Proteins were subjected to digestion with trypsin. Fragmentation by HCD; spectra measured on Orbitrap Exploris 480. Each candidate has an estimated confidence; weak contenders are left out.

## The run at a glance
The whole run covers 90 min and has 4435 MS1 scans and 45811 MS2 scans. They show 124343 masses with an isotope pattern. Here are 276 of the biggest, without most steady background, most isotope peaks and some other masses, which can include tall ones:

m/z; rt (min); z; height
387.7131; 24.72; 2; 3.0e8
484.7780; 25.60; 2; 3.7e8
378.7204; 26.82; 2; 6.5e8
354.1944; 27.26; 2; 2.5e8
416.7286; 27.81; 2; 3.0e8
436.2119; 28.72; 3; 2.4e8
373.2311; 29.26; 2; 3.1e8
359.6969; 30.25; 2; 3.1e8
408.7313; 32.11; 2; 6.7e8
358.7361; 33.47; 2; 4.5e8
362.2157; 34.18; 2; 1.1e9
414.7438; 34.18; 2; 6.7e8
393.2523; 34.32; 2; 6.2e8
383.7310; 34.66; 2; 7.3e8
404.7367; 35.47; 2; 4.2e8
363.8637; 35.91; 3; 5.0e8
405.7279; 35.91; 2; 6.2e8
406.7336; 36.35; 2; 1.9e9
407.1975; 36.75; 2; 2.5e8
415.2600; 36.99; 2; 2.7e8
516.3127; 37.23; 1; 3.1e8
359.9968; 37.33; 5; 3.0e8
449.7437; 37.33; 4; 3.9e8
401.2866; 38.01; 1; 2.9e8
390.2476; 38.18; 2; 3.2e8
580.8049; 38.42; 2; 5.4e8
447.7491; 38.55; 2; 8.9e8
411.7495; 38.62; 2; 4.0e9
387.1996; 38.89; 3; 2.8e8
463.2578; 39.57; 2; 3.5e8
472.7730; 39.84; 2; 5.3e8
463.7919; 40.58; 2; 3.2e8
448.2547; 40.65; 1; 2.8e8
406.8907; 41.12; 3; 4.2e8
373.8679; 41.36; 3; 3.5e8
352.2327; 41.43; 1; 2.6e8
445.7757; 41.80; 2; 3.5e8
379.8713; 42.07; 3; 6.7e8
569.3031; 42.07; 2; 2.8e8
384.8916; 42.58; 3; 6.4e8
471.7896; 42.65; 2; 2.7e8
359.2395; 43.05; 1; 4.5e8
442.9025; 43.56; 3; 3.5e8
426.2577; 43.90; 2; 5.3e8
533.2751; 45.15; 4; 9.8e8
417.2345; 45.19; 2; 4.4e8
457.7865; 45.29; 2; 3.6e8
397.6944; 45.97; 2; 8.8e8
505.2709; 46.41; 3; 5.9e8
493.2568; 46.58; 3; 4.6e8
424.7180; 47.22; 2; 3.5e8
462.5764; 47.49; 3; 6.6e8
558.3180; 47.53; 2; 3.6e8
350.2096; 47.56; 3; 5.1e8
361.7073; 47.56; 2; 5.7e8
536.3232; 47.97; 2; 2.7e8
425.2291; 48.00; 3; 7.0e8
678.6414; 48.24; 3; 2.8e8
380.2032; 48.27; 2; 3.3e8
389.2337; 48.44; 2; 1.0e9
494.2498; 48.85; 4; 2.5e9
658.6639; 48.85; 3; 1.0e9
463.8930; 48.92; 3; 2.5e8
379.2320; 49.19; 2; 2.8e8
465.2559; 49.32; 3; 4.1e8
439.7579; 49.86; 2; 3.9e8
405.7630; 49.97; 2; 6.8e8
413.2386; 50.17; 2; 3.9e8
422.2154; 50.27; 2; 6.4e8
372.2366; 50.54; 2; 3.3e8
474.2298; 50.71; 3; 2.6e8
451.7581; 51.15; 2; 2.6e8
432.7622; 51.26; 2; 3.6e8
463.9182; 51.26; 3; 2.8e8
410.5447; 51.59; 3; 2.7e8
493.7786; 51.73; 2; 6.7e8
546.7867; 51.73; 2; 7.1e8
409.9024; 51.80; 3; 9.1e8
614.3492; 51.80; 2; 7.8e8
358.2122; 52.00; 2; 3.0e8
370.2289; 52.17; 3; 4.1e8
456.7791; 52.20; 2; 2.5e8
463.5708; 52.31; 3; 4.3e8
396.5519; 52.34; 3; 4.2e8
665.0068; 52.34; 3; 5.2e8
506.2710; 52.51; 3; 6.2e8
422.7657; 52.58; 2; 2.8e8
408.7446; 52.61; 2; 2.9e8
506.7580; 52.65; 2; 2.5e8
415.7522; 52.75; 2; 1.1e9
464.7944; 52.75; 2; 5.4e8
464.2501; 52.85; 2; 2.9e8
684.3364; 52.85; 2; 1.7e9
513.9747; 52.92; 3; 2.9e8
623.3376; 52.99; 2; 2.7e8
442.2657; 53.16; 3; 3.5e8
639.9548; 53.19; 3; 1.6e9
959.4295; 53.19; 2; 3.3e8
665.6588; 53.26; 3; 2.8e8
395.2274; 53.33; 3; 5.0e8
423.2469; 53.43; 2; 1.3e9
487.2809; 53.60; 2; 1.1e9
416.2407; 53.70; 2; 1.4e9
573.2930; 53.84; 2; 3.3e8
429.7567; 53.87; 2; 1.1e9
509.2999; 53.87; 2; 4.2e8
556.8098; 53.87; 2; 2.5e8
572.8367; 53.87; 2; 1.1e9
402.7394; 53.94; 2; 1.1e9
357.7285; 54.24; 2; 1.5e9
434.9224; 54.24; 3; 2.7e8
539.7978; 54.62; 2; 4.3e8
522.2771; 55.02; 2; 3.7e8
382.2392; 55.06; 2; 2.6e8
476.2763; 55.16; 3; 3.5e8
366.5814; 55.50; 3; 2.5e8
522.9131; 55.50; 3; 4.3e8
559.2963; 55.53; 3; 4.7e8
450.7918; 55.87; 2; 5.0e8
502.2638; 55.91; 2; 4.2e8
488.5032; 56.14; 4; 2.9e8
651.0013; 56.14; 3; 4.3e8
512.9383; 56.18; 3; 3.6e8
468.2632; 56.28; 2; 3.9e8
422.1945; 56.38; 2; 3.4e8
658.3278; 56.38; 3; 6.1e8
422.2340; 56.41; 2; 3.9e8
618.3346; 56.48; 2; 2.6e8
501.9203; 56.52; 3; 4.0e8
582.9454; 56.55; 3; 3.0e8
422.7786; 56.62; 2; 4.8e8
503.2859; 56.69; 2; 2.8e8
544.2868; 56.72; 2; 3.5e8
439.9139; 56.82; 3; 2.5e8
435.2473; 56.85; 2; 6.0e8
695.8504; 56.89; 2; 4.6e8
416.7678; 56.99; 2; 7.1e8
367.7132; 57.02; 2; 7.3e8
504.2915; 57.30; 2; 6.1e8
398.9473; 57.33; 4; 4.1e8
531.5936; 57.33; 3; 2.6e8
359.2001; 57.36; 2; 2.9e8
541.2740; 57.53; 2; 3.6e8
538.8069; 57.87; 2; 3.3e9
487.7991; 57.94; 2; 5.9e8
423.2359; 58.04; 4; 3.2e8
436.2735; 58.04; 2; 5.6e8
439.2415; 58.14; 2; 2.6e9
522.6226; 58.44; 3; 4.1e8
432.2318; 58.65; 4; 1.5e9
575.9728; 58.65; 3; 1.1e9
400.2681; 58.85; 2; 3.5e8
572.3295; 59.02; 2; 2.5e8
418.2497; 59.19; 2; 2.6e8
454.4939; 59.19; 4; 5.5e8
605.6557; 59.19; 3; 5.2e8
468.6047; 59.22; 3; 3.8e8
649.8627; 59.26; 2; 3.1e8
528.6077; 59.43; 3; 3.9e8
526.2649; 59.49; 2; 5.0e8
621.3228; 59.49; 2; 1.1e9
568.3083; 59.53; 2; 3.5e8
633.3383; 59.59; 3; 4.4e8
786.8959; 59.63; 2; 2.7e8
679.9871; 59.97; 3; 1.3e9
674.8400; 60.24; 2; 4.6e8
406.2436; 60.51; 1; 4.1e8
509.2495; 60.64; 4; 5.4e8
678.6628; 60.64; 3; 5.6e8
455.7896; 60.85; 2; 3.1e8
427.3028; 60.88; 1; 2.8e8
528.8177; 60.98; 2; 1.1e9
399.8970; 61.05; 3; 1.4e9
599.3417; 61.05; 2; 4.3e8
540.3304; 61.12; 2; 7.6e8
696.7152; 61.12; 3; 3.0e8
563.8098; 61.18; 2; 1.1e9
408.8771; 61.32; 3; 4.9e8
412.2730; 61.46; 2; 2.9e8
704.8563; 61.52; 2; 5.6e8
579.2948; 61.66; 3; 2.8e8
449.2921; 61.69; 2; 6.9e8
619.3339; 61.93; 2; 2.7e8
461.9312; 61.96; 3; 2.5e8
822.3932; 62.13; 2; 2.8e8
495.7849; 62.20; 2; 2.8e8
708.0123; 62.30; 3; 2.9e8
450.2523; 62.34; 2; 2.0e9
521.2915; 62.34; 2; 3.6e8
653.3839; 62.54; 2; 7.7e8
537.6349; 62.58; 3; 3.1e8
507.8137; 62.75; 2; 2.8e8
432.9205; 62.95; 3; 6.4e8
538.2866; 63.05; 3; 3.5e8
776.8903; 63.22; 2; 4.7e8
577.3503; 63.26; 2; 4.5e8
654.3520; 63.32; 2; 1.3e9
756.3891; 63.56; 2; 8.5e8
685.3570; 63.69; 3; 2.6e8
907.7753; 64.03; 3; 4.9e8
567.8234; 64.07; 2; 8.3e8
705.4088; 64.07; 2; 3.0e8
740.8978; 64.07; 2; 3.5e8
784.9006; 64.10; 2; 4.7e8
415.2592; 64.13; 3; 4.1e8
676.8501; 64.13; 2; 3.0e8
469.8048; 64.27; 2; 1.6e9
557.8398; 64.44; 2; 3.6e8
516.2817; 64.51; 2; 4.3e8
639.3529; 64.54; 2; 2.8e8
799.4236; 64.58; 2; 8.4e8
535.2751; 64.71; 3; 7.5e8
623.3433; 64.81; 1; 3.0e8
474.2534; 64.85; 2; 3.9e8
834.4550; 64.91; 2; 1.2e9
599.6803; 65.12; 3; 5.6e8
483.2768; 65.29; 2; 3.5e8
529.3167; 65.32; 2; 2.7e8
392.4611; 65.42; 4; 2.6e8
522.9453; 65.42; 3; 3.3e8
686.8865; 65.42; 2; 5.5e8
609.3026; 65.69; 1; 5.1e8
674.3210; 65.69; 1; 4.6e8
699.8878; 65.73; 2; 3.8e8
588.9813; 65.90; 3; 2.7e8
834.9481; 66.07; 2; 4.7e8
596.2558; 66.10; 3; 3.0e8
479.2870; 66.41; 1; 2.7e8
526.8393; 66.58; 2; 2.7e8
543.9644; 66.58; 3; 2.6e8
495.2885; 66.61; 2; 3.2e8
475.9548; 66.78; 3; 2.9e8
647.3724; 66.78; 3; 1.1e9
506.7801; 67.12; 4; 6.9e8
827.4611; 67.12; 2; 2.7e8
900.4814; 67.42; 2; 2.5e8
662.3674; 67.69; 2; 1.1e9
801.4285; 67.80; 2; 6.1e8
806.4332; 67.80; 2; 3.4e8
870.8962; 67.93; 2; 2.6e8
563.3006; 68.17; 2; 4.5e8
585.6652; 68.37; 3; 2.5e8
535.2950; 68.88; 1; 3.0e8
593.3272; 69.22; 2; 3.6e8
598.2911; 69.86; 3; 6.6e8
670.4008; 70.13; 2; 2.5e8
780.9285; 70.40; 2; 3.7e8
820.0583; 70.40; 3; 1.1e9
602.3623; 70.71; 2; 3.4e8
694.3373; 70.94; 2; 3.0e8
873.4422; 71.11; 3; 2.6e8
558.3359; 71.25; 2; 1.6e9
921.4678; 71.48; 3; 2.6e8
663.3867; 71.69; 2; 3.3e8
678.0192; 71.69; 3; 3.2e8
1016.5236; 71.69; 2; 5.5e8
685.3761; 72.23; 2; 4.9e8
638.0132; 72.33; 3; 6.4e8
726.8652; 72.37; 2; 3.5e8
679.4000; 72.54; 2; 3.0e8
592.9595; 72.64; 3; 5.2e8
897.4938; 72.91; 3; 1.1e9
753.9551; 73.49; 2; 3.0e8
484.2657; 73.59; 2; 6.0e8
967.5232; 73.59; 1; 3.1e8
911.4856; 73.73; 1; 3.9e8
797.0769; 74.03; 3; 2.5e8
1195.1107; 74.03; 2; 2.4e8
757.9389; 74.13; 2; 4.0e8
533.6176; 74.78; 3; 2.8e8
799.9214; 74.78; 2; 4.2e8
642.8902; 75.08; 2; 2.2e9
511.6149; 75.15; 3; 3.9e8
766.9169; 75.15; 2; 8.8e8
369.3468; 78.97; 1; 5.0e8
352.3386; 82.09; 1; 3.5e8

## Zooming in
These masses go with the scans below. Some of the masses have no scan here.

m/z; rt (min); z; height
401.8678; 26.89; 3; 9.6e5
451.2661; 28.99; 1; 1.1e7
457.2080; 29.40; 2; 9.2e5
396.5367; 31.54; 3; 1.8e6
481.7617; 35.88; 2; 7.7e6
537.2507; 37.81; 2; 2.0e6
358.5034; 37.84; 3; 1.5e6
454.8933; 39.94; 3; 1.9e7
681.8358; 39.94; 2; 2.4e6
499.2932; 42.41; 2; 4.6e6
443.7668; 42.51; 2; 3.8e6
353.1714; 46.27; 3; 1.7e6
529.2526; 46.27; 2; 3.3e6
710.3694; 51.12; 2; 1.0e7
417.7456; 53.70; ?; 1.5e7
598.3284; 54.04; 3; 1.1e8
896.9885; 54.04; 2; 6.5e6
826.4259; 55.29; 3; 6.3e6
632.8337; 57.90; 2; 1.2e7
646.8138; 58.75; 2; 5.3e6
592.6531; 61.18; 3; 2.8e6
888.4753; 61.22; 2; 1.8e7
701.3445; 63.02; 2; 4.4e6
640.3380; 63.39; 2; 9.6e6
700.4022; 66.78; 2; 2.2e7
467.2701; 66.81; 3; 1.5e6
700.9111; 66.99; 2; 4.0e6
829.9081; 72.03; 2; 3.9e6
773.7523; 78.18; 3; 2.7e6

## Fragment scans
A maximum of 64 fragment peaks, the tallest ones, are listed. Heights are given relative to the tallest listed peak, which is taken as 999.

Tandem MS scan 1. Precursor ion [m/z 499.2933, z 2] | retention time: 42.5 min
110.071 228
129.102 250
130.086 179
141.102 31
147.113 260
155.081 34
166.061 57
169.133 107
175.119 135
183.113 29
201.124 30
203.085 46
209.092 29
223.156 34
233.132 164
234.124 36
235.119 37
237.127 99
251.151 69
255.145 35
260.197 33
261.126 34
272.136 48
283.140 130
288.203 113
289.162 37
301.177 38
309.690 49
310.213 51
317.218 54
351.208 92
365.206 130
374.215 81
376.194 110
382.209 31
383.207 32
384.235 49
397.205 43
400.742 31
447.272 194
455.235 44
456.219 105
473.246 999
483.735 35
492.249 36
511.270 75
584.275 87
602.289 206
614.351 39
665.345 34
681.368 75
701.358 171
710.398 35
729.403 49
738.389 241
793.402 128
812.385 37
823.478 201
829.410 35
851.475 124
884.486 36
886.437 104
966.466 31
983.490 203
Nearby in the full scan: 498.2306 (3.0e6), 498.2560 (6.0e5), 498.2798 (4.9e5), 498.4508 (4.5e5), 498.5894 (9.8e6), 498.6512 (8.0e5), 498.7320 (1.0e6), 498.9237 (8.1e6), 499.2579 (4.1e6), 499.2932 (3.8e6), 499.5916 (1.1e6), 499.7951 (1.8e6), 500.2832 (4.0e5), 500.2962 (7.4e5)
Peaks accounted for:
147.113	y1
260.197	y2
317.218	y3
614.351	y6
384.235	b3
681.368	b6
738.389	b7
851.475	b8
129.102	y1-18
130.086	y1-17
710.398	a7
823.478	a8
Top hit: LNRPAEGLK
P(correct): 99%
Close rivals: none in contention

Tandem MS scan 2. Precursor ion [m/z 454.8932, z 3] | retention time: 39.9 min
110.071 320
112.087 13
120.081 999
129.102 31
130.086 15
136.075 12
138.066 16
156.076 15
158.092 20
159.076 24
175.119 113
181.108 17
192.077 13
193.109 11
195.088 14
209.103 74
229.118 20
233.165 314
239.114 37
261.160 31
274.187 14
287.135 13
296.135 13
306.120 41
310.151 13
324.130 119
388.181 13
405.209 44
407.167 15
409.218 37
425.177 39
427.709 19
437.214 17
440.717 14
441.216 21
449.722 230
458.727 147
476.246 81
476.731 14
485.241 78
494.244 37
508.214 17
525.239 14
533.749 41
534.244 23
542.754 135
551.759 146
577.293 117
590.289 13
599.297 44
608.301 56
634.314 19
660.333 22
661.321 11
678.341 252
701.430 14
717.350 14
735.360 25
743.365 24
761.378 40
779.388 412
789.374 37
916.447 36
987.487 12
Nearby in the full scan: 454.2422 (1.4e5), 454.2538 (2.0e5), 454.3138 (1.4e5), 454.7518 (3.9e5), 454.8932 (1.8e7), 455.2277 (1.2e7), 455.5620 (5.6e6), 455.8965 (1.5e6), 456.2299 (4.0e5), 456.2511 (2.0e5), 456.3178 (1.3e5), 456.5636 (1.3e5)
Peaks accounted for:
175.119	y1
405.209	y3
476.246	y4
577.293	y5
678.341	y6
779.388	y7
916.447	y8
458.727	y8^2
987.487	y9
494.244	y9^2
551.759	y10^2
608.301	y11^2
261.160	b2
158.092	y1-17
287.135	y2-17
388.181	y3-17
660.333	y6-18
661.321	y6-17
761.378	y7-18
449.722	y8-18^2
485.241	y9-18^2
542.754	y10-18^2
599.297	y11-18^2
233.165	a2
181.108	internal AH-28
209.103	internal AH
229.118	internal ID
239.114	internal HT
310.151	internal AHT
324.130	internal DAH
425.177	internal DAHT
437.214	internal IDAH
110.071	imm. H
112.087	imm. R-17
120.081	imm. F
Top hit: FIDAHTTTATER
P(correct): 99%
Close rivals: none in contention

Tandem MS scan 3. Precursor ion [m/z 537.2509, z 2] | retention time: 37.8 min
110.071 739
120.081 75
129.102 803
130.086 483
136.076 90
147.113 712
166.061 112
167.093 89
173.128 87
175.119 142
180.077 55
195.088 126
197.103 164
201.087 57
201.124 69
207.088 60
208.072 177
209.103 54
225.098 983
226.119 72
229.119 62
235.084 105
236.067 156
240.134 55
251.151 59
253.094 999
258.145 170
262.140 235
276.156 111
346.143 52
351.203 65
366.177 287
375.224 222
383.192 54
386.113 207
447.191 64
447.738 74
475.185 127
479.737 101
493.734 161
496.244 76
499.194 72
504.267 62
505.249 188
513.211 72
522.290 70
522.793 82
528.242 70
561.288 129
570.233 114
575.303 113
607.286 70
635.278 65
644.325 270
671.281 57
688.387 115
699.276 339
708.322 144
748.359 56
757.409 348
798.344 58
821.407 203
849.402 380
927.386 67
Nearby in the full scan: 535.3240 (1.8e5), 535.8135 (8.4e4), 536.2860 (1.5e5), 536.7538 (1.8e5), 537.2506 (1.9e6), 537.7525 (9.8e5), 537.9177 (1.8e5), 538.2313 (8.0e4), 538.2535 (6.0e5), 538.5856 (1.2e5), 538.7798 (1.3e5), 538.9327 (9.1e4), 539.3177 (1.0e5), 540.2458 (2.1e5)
Peaks accounted for:
147.113	y1
262.140	y2
375.224	y3
504.267	y4
561.288	y5
708.322	y6
821.407	y7
479.737	y8^2
253.094	b2
366.177	b3
513.211	b4
570.233	b5
699.276	b6
927.386	b8
129.102	y1-18
130.086	y1-17
644.325	y6-64
757.409	y7-64
447.738	y8-64^2
235.084	b2-18
635.278	b6-64
748.359	b7-64
225.098	a2
671.281	a6
505.249	parent-64^2
528.242	parent-18^2
201.124	internal LD-28
229.119	internal LD
251.151	internal HL
447.191	internal LM[+15.9949]GE
110.071	imm. H
Top hit: DHLM[+15.9949]GELDK
P(correct): 99%
Close rivals: none in contention

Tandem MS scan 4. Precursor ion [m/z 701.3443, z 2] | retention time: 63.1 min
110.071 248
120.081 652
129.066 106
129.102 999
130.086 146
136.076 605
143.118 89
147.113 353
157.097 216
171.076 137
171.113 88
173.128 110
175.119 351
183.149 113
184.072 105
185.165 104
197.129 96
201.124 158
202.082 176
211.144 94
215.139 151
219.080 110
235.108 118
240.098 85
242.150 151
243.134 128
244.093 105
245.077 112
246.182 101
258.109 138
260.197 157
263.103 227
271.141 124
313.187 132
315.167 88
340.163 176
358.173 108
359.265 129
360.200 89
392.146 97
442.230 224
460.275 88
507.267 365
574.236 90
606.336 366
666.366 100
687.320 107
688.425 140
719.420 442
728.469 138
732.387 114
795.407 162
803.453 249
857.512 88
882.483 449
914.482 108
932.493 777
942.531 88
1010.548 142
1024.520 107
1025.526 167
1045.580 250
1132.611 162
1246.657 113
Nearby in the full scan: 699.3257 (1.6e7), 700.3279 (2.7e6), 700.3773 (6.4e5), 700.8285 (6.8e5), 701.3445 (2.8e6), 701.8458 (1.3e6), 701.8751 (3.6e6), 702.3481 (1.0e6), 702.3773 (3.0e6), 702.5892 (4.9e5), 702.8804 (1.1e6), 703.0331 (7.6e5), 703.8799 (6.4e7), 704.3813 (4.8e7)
Peaks accounted for:
175.119	y1
360.200	y3
507.267	y4
606.336	y5
719.420	y6
882.483	y7
1010.548	y8
263.103	b2
392.146	b3
235.108	a2
120.081	imm. F
136.076	imm. Y
Top hit: FDEQYLVFANR
P(correct): 99%
Close rivals: none in contention
Probably mixed in: GVNSIEDSLELVK [z=2] - y1 147.113, b2 157.097, y2 246.182, b3 271.141, b4 358.173, y3 359.265, y6 688.425, y7 803.453, y8 932.493, y9 1045.580, y10 1132.611, y11 1246.657

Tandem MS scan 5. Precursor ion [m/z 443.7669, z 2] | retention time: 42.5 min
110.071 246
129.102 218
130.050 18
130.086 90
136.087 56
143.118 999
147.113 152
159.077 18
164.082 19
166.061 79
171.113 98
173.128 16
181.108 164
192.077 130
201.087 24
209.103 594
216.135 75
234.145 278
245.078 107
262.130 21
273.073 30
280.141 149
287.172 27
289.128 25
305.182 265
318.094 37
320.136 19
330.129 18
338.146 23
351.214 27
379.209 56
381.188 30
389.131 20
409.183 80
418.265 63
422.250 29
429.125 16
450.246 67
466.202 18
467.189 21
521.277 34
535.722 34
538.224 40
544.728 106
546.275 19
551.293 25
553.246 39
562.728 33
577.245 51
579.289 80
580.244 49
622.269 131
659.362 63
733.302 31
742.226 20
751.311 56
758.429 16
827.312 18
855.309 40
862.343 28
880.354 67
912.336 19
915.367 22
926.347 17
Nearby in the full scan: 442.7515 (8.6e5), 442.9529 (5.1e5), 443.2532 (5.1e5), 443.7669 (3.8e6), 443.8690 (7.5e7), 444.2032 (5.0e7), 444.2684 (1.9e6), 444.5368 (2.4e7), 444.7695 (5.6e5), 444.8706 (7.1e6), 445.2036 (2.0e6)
Peaks accounted for: -
Top hit: no confident match

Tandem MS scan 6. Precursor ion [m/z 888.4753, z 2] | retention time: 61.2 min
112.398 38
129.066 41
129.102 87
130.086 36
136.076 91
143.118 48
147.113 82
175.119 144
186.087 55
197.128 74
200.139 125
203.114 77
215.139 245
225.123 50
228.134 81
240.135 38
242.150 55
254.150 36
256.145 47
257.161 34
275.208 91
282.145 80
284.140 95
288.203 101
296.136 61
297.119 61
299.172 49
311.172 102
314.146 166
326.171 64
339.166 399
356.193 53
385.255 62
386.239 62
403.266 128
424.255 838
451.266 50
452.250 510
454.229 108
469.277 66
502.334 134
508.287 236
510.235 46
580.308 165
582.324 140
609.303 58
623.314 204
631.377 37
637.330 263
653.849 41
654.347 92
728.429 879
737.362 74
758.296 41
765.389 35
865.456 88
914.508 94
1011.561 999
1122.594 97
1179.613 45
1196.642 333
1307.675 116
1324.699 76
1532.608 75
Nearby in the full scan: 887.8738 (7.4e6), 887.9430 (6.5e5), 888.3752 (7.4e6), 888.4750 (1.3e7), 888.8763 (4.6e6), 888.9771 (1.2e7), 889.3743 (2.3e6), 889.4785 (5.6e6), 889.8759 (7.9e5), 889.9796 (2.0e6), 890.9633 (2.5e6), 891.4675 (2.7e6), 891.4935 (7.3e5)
Peaks accounted for:
147.113	y1
275.208	y2
403.266	y3
502.334	y4
631.377	y5
728.429	y6
914.508	y7
1011.561	y8
1196.642	y10
1324.699	y11
225.123	b2
282.145	b3
339.166	b4
452.250	b5
580.308	b6
637.330	b7
765.389	b8
129.102	y1-18
130.086	y1-17
385.255	y3-18
386.239	y3-17
1122.594	y9-17
1179.613	y10-17
1307.675	y11-17
653.849	y11-18^2
197.128	a2
254.150	a3
311.172	a4
424.255	a5
186.087	internal QG
200.139	internal VQ-28
228.134	internal VQ
242.150	internal IQ
256.145	internal PW-28
257.161	internal QK
284.140	internal PW
299.172	internal GIQ
314.146	internal QGQ
326.171	internal PEV
356.193	internal GGIQ
454.229	internal PEVQ
510.235	internal PWPE
582.324	internal PEVQK
609.303	internal PWPEV
737.362	internal PWPEVQ
Top hit: [-17.0265]-QLGGIQGQPWPEVQKK
P(correct): 99%
Close rivals: none in contention

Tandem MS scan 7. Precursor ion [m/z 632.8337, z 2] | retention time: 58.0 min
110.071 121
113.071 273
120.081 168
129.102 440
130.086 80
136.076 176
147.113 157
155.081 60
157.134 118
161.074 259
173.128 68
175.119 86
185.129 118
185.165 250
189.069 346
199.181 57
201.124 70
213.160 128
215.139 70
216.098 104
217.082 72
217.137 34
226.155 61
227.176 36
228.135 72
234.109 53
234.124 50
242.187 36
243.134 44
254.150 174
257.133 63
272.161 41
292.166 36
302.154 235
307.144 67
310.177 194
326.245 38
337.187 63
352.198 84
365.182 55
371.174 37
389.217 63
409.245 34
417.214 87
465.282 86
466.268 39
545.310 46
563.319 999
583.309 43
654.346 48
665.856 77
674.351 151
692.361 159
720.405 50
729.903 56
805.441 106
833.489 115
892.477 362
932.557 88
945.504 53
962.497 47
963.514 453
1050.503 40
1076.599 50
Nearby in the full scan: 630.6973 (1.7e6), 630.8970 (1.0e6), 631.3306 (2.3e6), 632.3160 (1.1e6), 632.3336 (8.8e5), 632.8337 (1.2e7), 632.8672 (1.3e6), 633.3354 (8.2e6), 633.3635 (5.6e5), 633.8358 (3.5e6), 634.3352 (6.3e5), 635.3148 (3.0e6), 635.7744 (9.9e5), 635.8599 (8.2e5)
Peaks accounted for:
147.113	y1
310.177	y2
409.245	y3
466.268	y4
563.319	y5
692.361	y6
805.441	y7
892.477	y8
963.514	y9
1076.599	y10
189.069	b2
302.154	b3
129.102	y1-18
130.086	y1-17
292.166	y2-18
674.351	y6-18
945.504	y9-18
161.074	a2
155.081	internal PG
157.134	internal IA-28
173.128	internal SI-28
185.129	internal IA
201.124	internal SI
215.139	internal IE-28
243.134	internal IE
254.150	internal PGV
272.161	internal IAS
417.214	internal PGVY
136.076	imm. Y
Top hit: GMIASIEPGVYK
P(correct): 99%
Close rivals: none in contention

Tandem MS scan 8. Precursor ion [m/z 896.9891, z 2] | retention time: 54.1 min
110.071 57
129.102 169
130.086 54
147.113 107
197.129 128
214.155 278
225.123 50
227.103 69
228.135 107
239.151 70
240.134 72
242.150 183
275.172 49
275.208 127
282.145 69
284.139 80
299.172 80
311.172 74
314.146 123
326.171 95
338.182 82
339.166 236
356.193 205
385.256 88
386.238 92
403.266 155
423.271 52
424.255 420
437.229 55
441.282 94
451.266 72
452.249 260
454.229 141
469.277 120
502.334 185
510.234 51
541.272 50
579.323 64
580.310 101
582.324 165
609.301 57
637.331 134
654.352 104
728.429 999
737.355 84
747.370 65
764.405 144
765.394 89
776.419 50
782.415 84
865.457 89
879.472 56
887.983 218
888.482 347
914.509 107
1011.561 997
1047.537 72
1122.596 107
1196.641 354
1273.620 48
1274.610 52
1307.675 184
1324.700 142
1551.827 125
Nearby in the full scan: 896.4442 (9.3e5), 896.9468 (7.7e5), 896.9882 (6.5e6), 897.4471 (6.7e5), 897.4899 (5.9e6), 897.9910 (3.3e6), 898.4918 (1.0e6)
Against scan 6, the neutral mass is about 17.03 Da heavier. The peaks in common include that scan's y2, y3, y4, y6, y7, y8, y10 and y11. Shifted by that mass: scan 6's b2 to 242.150, b3 to 299.172, b4 to 356.193, b5 to 469.277, b7 to 654.352.
Peaks accounted for:
147.113	y1
275.208	y2
403.266	y3
502.334	y4
728.429	y6
914.509	y7
1011.561	y8
1196.641	y10
1324.700	y11
1551.827	y14
776.419	y14^2
242.150	b2
299.172	b3
356.193	b4
469.277	b5
654.352	b7
782.415	b8
879.472	b9
129.102	y1-18
130.086	y1-17
385.256	y3-18
386.238	y3-17
1122.596	y9-17
1307.675	y11-17
225.123	b2-17
282.145	b3-17
338.182	b4-18
339.166	b4-17
451.266	b5-18
452.249	b5-17
579.323	b6-18
580.310	b6-17
637.331	b7-17
764.405	b8-18
765.394	b8-17
1047.537	b10-18
1274.610	b12-17
214.155	a2
441.282	a5
887.983	parent-18^2
888.482	parent-17^2
227.103	internal PE
228.135	internal VQ
284.139	internal PW
314.146	internal QGQ
326.171	internal PEV
454.229	internal PEVQ
510.234	internal PWPE
582.324	internal PEVQK
609.301	internal PWPEV
Top hit: QLGGIQGQPWPEVQKK
P(correct): 99%
Close rivals: none in contention

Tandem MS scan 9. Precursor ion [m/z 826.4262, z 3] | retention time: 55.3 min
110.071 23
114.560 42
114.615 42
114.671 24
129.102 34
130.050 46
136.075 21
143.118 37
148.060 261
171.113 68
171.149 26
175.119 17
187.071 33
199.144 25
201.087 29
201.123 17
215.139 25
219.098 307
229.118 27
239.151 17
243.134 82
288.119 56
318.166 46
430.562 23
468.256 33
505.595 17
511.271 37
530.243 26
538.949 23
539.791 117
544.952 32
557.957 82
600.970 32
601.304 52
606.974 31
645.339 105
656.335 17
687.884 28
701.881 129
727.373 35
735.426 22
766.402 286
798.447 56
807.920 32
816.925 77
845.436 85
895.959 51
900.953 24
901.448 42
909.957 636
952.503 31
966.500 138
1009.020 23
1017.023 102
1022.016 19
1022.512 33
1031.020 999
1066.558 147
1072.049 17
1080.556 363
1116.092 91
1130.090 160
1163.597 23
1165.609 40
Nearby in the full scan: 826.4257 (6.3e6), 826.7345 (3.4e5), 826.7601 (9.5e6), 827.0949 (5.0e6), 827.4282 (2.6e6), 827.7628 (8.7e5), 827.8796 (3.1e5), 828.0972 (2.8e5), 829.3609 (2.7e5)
Peaks accounted for:
148.060	y1
219.098	y2
318.166	y3
735.426	b6
539.791	b10^2
645.339	b12^2
701.881	b13^2
766.402	b14^2
816.925	b15^2
909.957	b17^2
966.500	b18^2
1031.020	b19^2
1080.556	b20^2
1130.090	b21^2
1165.609	b22^2
130.050	y1-18
201.087	y2-18
239.151	b2-17
807.920	b15-18^2
900.953	b17-18^2
901.448	b17-17^2
1022.016	b19-18^2
1022.512	b19-17^2
1072.049	b20-17^2
143.118	internal VA-28
171.113	internal VA
171.149	internal VV-28
187.071	internal EG
199.144	internal VV
201.123	internal EV-28
215.139	internal LE-28
229.118	internal EV
243.134	internal LE
288.119	internal ETG
Top hit: VRPRPEGATNPNLETGEIEVVAE
P(correct): 99%
Close rivals: none in contention

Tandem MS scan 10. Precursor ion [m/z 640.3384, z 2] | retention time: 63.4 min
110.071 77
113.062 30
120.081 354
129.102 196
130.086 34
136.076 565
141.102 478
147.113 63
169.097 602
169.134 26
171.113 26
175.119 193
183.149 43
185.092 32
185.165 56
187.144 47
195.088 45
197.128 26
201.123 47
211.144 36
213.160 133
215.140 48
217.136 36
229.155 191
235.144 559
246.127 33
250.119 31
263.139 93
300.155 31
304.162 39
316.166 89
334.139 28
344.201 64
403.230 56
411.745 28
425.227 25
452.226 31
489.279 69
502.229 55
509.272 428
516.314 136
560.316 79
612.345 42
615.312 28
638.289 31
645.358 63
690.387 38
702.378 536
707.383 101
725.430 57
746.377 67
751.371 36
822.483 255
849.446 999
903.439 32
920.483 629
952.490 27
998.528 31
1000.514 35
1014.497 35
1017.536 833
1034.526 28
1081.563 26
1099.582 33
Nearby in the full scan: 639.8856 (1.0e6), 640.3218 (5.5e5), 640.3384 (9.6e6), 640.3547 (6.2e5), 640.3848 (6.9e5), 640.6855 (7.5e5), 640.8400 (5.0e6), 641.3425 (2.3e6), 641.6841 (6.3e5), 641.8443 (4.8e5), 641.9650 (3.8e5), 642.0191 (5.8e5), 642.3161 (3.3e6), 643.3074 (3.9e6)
Peaks accounted for:
175.119	y1
304.162	y2
403.230	y3
516.314	y4
645.358	y5
702.378	y6
849.446	y7
425.227	y7^2
920.483	y8
1017.536	y9
509.272	y9^2
263.139	b2
1000.514	y9-17
1099.582	y10-17
235.144	a2
141.102	internal PA-28
169.097	internal PA
169.134	internal VP-28
185.165	internal LV-28
197.128	internal VP
213.160	internal LV
300.155	internal GEL
316.166	internal PAF
334.139	internal FGE
502.229	internal PAFGE
615.312	internal PAFGEL
120.081	imm. F
136.076	imm. Y
Top hit: YVPAFGELVER
P(correct): 99%
Close rivals: none in contention

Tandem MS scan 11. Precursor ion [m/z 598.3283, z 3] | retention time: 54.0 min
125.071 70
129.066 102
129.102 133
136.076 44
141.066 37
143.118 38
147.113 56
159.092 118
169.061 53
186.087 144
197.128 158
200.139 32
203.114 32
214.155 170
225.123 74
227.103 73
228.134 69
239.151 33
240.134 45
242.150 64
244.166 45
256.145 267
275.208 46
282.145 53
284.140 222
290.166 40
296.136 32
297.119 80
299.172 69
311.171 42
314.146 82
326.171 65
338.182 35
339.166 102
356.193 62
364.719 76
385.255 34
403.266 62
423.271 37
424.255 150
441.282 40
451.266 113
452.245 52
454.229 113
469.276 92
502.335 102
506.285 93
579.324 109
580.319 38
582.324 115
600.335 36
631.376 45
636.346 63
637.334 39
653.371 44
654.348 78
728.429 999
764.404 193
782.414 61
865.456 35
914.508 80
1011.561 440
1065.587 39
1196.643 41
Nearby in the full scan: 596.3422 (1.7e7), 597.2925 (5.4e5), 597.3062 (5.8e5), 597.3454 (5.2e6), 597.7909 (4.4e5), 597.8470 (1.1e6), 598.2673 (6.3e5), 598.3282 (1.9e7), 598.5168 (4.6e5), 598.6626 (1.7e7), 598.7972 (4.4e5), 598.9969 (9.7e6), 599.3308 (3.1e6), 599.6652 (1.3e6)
Same neutral mass as scan 8, at another charge and at about the same time. Recurring here: scan 8's y1, y2, y3, y4, y6, y7, y8 and y10.
Peaks accounted for:
147.113	y1
275.208	y2
403.266	y3
502.335	y4
631.376	y5
728.429	y6
364.719	y6^2
914.508	y7
1011.561	y8
506.285	y8^2
1196.643	y10
242.150	b2
299.172	b3
356.193	b4
469.276	b5
782.414	b8
129.102	y1-18
385.255	y3-18
225.123	b2-17
282.145	b3-17
338.182	b4-18
339.166	b4-17
451.266	b5-18
452.245	b5-17
579.324	b6-18
636.346	b7-18
637.334	b7-17
764.404	b8-18
214.155	a2
441.282	a5
186.087	internal QG
200.139	internal VQ-28
227.103	internal PE
228.134	internal VQ
256.145	internal PW-28
284.140	internal PW
314.146	internal QGQ
326.171	internal PEV
454.229	internal PEVQ
582.324	internal PEVQK
159.092	imm. W
Top hit: QLGGIQGQPWPEVQKK
P(correct): 99%
Close rivals: none in contention

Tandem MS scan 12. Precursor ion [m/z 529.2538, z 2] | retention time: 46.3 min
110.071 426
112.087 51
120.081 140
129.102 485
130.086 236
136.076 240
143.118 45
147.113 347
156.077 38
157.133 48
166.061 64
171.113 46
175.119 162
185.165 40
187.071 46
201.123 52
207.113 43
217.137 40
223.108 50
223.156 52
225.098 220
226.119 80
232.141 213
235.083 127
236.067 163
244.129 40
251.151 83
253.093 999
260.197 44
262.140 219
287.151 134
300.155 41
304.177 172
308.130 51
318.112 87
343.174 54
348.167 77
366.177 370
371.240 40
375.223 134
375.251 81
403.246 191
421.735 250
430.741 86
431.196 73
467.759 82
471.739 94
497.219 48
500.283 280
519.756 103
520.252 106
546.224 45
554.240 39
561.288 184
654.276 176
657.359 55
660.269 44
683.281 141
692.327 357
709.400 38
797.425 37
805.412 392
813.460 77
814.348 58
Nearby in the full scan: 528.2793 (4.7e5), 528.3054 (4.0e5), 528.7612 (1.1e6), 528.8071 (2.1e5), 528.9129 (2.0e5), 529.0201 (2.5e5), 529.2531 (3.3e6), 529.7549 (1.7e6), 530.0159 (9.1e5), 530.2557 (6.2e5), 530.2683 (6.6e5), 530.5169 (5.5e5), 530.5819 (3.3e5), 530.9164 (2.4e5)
Compared with scan 3, the neutral mass is about 15.99 Da lighter. The peaks in common include that scan's b2, b3, y1, y2, y3 and y5. Moved by the same mass: that scan's b4 to 497.219, b5 to 554.240, b6 to 683.281, y6 to 692.327, y7 to 805.412.
Peaks accounted for:
147.113	y1
262.140	y2
375.223	y3
561.288	y5
692.327	y6
805.412	y7
471.739	y8^2
253.093	b2
366.177	b3
497.219	b4
554.240	b5
683.281	b6
129.102	y1-18
130.086	y1-17
244.129	y2-18
235.083	b2-18
348.167	b3-18
225.098	a2
520.252	parent-18^2
187.071	internal GE
223.156	internal HL-28
251.151	internal HL
300.155	internal GEL
318.112	internal MGE
431.196	internal LMGE
110.071	imm. H
Top hit: DHLMGELDK
P(correct): 99%
Close rivals: none in contention

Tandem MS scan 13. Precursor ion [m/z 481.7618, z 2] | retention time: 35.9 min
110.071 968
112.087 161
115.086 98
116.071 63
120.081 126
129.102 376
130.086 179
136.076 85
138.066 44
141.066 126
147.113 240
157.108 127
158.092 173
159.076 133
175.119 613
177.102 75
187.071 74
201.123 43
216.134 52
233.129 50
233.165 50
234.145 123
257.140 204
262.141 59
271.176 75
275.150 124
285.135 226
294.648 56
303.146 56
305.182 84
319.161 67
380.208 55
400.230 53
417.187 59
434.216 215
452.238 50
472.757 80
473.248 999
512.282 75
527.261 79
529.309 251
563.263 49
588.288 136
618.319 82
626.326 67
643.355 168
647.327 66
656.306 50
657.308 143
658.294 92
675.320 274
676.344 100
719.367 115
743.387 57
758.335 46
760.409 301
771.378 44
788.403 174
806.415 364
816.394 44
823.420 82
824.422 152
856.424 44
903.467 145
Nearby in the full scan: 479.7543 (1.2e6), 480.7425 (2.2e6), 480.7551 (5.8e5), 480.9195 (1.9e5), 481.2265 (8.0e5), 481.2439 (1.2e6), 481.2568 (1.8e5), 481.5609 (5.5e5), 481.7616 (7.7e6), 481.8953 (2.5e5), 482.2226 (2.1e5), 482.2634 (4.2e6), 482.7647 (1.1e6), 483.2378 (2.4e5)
Peaks accounted for:
175.119	y1
529.309	y5
643.355	y6
806.415	y7
434.216	b3
588.288	b5
294.648	b5^2
675.320	b6
788.403	b7
157.108	y1-18
158.092	y1-17
271.176	y2-17
512.282	y5-17
626.326	y6-17
303.146	b2-17
417.187	b3-17
657.308	b6-18
658.294	b6-17
771.378	b7-17
647.327	a6
760.409	a7
472.757	parent-18^2
473.248	parent-17^2
201.123	internal SL
112.087	imm. R-17
136.076	imm. Y
Top hit: RYNPGSLR
P(correct): 99%
Close rivals: none in contention

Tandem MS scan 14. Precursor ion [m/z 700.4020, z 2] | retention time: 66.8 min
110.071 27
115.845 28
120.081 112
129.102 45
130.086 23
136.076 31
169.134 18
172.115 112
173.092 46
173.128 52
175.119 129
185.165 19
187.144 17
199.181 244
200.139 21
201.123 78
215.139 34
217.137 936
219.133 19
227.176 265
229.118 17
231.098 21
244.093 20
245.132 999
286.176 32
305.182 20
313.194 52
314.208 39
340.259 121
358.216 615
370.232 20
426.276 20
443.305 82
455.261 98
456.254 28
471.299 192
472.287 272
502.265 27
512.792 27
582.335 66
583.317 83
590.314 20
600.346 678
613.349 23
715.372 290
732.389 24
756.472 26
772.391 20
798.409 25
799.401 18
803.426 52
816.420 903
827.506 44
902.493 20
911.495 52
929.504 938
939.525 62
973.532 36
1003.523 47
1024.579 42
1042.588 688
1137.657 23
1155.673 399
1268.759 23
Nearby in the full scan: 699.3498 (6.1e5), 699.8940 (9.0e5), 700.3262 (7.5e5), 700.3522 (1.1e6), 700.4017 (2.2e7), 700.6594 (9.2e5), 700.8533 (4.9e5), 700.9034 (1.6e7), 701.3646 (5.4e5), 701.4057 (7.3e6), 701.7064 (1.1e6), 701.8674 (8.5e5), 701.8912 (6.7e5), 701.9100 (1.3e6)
Peaks accounted for:
175.119	y1
472.287	y4
600.346	y5
715.372	y6
816.420	y7
929.504	y8
1042.588	y9
1155.673	y10
1268.759	y11
245.132	b2
358.216	b3
471.299	b4
455.261	y4-17
582.335	y5-18
583.317	y5-17
798.409	y7-18
799.401	y7-17
456.254	y8-18^2
1024.579	y9-18
512.792	y9-18^2
1137.657	y10-18
911.495	b8-17
217.137	a2
443.305	a4
173.128	internal SI-28
187.144	internal LT-28
199.181	internal II-28
201.123	internal SI
215.139	internal LT
227.176	internal II
244.093	internal DQ
340.259	internal IIL
Top hit: MIILLTDQPSIR
P(correct): 99%
Close rivals: none in contention

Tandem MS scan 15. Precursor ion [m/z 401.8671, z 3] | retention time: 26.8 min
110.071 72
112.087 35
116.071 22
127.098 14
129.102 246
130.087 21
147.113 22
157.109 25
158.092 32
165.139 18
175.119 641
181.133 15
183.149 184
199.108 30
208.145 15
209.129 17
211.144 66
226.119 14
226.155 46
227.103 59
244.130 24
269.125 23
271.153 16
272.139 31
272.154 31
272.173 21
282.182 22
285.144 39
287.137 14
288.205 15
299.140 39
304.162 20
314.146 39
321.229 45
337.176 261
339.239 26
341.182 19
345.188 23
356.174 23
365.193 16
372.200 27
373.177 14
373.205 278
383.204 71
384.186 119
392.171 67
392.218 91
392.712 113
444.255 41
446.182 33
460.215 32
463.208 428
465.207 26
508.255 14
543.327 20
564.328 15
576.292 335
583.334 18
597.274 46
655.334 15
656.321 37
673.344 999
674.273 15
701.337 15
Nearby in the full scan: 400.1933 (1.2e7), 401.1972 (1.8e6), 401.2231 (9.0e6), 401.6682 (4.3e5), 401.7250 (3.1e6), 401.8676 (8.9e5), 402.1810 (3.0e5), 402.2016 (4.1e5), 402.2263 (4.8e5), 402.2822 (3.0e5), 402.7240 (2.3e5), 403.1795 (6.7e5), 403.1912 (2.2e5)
Peaks accounted for:
175.119	y1
508.255	y4
304.162	y5^2
460.215	b4
597.274	b5
299.140	b5^2
157.109	y1-18
158.092	y1-17
444.255	y4-64
543.327	y5-64
269.125	b2-17
345.188	a3
110.071	imm. H
112.087	imm. R-17
Top hit: RESSHVVSM[+15.9949]R
P(correct): 90%
Close rivals: none in contention

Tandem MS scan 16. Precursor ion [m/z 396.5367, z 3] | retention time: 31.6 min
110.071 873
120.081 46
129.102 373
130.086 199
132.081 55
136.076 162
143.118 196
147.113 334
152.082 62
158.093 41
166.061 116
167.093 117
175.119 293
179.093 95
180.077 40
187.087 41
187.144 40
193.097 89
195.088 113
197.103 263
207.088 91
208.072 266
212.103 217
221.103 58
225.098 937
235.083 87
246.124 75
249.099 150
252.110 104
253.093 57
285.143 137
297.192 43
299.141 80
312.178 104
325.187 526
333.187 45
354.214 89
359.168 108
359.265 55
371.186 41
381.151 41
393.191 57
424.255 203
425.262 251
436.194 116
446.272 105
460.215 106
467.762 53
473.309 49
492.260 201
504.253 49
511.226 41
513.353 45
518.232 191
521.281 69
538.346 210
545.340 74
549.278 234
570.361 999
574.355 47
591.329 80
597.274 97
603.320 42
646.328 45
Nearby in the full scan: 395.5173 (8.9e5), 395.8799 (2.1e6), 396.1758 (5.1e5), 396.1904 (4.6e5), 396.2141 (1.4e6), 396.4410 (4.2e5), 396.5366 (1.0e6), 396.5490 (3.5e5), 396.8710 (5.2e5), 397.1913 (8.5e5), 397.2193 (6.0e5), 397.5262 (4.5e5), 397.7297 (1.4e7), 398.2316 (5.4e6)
Against scan 15, the neutral mass is about 15.99 Da lighter. The peaks in common include that scan's b4, b5, b5^2 and y1. Shifted by that mass: that scan's y4 to 492.260.
Peaks accounted for:
175.119	y1
393.191	y3
492.260	y4
591.329	y5
460.215	b4
597.274	b5
299.141	b5^2
158.093	y1-17
110.071	imm. H
Top hit: RESSHVVSMR
P(correct): 98%
Close rivals: none in contention

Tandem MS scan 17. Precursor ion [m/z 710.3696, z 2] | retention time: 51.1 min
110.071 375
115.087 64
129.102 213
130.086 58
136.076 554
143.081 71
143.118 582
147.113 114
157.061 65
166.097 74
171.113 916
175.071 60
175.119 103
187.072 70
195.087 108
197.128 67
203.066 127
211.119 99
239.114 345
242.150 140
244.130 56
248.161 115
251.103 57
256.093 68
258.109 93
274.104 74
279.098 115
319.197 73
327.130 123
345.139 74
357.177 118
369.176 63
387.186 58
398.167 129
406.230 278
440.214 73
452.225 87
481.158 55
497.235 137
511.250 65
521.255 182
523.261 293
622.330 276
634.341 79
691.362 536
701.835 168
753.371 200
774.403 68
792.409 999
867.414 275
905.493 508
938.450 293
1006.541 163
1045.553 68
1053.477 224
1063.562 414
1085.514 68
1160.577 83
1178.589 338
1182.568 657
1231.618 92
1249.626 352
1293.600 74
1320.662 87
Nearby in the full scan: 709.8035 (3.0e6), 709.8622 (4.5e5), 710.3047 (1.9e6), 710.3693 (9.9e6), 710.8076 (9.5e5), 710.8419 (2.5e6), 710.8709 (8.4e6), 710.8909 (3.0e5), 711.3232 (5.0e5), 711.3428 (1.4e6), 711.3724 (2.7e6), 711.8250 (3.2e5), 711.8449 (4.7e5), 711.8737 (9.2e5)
Peaks accounted for:
147.113	y1
248.161	y2
319.197	y3
406.230	y4
521.255	y5
634.341	y6
691.362	y7
792.409	y8
905.493	y9
1006.541	y10
1063.562	y11
1178.589	y12
1249.626	y13
1320.662	y14
171.113	b2
242.150	b3
357.177	b4
129.102	y1-18
130.086	y1-17
774.403	y8-18
1045.553	y11-18
1160.577	y12-18
1231.618	y13-18
497.235	b6-18
143.118	a2
115.087	internal AA-28
143.081	internal AA
187.072	internal AD
256.093	internal DGT-18
258.109	internal AAD
274.104	internal DGT
345.139	internal ADGT
387.186	internal DGTI
Top hit: VAADGTITGLDSATK
P(correct): 99%
Close rivals: none in contention
Probably mixed in: SDYDANMVANYR [z=2] - y1 175.119, b2 203.066, y3 452.225, b4 481.158, y4 523.261, y5 622.330, y6 753.371, y7 867.414, y8 938.450, y9 1053.477

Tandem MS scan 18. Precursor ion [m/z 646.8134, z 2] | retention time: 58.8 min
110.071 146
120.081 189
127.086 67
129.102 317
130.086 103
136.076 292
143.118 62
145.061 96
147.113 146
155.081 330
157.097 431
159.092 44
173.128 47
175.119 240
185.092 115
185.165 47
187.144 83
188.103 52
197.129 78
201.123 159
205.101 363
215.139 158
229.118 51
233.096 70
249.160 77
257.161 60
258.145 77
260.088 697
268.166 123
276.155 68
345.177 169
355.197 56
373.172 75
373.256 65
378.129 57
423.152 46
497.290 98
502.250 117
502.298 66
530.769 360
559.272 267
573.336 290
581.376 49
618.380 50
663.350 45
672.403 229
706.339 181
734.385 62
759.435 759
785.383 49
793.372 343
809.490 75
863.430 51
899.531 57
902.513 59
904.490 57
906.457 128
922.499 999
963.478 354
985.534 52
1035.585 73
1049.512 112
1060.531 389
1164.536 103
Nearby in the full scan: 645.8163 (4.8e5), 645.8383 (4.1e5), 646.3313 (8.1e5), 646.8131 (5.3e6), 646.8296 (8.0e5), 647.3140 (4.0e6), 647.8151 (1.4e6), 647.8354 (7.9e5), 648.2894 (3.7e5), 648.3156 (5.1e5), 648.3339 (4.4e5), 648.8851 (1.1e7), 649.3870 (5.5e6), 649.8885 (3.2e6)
Peaks accounted for:
147.113	y1
276.155	y2
502.250	y4
559.272	y5
706.339	y6
793.372	y7
906.457	y8
963.478	y9
1060.531	y10
530.769	y10^2
233.096	b2
129.102	y1-18
130.086	y1-17
258.145	y2-18
205.101	a2
268.166	internal PGL
355.197	internal PGLS
120.081	imm. F
Top hit: TMPGLSFGPEEK
P(correct): 99%
Close rivals: none in contention

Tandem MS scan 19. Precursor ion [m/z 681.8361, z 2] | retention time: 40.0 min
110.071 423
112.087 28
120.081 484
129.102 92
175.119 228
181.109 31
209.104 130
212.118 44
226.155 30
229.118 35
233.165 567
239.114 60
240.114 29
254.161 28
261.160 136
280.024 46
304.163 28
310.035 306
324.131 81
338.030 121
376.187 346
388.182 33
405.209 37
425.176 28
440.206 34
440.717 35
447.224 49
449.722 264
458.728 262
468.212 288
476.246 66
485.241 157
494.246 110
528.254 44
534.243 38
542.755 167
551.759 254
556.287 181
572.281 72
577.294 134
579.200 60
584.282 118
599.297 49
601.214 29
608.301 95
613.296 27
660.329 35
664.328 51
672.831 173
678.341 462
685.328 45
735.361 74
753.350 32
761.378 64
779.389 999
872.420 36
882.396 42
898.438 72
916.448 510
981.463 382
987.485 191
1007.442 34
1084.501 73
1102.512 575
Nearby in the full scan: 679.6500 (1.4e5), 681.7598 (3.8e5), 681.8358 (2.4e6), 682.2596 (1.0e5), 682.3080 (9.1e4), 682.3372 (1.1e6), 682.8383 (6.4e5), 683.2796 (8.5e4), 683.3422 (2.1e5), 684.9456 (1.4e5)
Same neutral mass as scan 2, at another charge and at about the same time. The peaks in common include scan 2's y6, y7, y8, y8^2, y9, y9^2, y10^2 and y11^2.
Peaks accounted for:
175.119	y1
304.163	y2
405.209	y3
476.246	y4
577.294	y5
678.341	y6
779.389	y7
916.448	y8
458.728	y8^2
987.485	y9
494.246	y9^2
1102.512	y10
551.759	y10^2
608.301	y11^2
261.160	b2
376.187	b3
447.224	b4
584.282	b5
685.328	b6
388.182	y3-17
660.329	y6-18
761.378	y7-18
898.438	y8-18
449.722	y8-18^2
485.241	y9-18^2
1084.501	y10-18
542.755	y10-18^2
599.297	y11-18^2
233.165	a2
556.287	a5
672.831	parent-18^2
181.109	internal AH-28
209.104	internal AH
229.118	internal ID
239.114	internal HT
324.131	internal DAH
425.176	internal DAHT
110.071	imm. H
112.087	imm. R-17
120.081	imm. F
Top hit: FIDAHTTTATER
P(correct): 99%
Close rivals: none in contention

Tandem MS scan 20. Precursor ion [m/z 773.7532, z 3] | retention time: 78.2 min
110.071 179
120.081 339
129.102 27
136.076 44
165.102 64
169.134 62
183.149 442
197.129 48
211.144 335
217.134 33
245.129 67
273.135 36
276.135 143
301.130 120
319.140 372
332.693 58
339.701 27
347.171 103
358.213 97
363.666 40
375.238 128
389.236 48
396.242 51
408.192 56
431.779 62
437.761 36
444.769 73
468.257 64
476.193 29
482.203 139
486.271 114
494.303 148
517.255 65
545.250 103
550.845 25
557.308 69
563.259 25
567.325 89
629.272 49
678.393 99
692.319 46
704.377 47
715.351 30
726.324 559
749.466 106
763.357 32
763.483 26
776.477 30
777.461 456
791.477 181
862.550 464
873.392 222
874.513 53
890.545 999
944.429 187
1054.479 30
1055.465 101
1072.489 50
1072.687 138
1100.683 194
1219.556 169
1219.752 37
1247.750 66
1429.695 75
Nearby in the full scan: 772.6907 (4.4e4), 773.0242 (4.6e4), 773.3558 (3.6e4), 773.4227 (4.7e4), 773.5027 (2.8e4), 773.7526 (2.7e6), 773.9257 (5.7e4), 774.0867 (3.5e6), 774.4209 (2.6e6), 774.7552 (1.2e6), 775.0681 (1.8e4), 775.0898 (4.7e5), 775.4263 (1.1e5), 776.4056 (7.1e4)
Peaks accounted for:
319.140	y2
482.203	y3
629.272	y4
726.324	y5
363.666	y5^2
873.392	y6
944.429	y7
1072.489	y8
1219.556	y9
1429.695	y11
715.351	y11^2
197.129	b2
468.257	b4
567.325	b5
332.693	b6^2
777.461	b7
389.236	b7^2
890.545	b8
494.303	b9^2
1100.683	b10
550.845	b10^2
1247.750	b11
301.130	y2-18
1055.465	y8-17
169.134	a2
749.466	a7
862.550	a8
1072.687	a10
1219.752	a11
183.149	internal PL-28
211.144	internal PL
217.134	internal FP-28
245.129	internal FP
276.135	internal FQ
347.171	internal FQA
358.213	internal PIF
408.192	internal PFY
486.271	internal PIFQ
545.250	internal PFYH
557.308	internal PIFQA
678.393	internal PDRVPL
704.377	internal PIFQAF
110.071	imm. H
120.081	imm. F
136.076	imm. Y
Top hit: VPDRVPLIPIFQAFPFYHY
P(correct): 99%
Close rivals: none in contention

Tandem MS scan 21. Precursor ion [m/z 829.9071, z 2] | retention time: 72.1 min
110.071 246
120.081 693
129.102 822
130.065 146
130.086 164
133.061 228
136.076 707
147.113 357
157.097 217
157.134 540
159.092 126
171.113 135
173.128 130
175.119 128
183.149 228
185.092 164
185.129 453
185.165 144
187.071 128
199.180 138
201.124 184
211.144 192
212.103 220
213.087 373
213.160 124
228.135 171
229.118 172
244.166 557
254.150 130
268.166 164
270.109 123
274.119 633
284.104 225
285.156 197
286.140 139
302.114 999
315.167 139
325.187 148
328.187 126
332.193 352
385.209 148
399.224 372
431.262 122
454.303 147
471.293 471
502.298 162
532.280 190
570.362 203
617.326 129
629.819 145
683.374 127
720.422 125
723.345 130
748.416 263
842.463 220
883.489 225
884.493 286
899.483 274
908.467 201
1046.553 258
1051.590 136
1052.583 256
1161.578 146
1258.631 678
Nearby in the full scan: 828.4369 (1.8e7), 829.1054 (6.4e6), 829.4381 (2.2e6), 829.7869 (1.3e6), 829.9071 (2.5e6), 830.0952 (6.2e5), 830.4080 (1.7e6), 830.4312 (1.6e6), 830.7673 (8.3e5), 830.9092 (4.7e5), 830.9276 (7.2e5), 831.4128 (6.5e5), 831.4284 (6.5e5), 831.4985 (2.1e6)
Peaks accounted for:
147.113	y1
842.463	y7
899.483	y8
1046.553	y9
1161.578	y10
1258.631	y11
629.819	y11^2
302.114	b2
129.102	y1-18
130.086	y1-17
284.104	b2-18
274.119	a2
268.166	internal GPI
120.081	imm. F
159.092	imm. W
Top hit: DWVPDFGPIELNEK
P(correct): 99%
Close rivals: none in contention

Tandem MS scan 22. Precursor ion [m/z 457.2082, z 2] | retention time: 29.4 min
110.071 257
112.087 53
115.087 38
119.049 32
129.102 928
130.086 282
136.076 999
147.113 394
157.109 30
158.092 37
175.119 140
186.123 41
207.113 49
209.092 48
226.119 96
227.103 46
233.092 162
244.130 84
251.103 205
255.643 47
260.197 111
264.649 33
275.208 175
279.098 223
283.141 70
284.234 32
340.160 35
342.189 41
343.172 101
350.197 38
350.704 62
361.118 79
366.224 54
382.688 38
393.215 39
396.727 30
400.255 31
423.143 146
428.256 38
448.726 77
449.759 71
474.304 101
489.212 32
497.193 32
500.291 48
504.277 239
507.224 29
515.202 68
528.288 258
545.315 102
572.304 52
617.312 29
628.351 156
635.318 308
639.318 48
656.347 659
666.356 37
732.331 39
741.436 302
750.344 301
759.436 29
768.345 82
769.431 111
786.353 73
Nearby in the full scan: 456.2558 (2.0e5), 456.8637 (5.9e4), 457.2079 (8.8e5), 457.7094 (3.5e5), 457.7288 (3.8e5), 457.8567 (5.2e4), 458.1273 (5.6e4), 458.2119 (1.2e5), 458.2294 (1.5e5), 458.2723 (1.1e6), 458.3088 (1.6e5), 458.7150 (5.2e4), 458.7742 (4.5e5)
Peaks accounted for:
147.113	y1
275.208	y2
504.277	y5
635.318	y6
750.344	y7
279.098	b2
129.102	y1-18
130.086	y1-17
244.130	y5-17^2
617.312	y6-18
732.331	y7-18
251.103	a2
361.118	internal DMGG
136.076	imm. Y
Top hit: YDMGGDKK
P(correct): 85%
Close rivals: none in contention

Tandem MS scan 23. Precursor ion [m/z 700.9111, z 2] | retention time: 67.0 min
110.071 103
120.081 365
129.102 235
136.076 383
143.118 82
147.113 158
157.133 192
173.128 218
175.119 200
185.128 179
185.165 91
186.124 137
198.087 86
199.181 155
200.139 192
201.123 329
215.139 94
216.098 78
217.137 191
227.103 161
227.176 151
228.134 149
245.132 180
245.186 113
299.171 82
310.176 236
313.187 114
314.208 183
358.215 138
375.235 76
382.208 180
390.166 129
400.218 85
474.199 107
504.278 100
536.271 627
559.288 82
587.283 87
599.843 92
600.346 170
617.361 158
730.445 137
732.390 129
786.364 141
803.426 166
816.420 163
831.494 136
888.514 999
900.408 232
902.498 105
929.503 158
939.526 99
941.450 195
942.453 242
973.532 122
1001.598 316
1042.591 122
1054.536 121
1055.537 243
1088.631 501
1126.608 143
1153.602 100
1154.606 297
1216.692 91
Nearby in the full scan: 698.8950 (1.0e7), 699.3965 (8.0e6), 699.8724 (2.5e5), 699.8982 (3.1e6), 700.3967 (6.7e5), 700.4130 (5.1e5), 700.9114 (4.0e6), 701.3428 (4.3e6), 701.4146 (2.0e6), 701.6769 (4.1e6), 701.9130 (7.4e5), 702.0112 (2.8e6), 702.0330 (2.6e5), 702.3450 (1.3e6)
Peaks accounted for:
175.119	y1
375.235	y3
600.346	y5
816.420	y7
929.503	y8
1042.591	y9
245.132	b2
358.215	b3
217.137	a2
Top hit: MIILLTDQPSIR via the M+1 peak
P(correct): 80%
Close rivals: none in contention

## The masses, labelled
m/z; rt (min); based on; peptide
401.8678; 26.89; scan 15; RESSHVVSM[+15.9949]R
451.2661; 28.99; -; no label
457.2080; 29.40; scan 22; YDMGGDKK
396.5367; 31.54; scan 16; RESSHVVSMR
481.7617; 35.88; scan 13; RYNPGSLR
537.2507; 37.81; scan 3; DHLM[+15.9949]GELDK
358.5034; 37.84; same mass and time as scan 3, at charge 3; DHLM[+15.9949]GELDK
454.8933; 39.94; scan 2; FIDAHTTTATER
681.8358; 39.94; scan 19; FIDAHTTTATER
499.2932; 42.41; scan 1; LNRPAEGLK
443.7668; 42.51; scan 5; no label
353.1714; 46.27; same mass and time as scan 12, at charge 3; DHLMGELDK
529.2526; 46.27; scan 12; DHLMGELDK
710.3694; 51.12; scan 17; VAADGTITGLDSATK
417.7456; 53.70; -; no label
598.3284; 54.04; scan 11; QLGGIQGQPWPEVQKK
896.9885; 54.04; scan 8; QLGGIQGQPWPEVQKK
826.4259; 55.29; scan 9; VRPRPEGATNPNLETGEIEVVAE
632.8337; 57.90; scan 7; GMIASIEPGVYK
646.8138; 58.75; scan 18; TMPGLSFGPEEK
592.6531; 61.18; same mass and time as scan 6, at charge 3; [-17.0265]-QLGGIQGQPWPEVQKK
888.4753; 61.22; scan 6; [-17.0265]-QLGGIQGQPWPEVQKK
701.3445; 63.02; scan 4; FDEQYLVFANR
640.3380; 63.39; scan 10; YVPAFGELVER
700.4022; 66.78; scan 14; MIILLTDQPSIR
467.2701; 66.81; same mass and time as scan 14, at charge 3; MIILLTDQPSIR
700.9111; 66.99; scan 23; MIILLTDQPSIR via the M+1 peak (uncertain)
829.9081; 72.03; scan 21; DWVPDFGPIELNEK
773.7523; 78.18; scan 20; VPDRVPLIPIFQAFPFYHY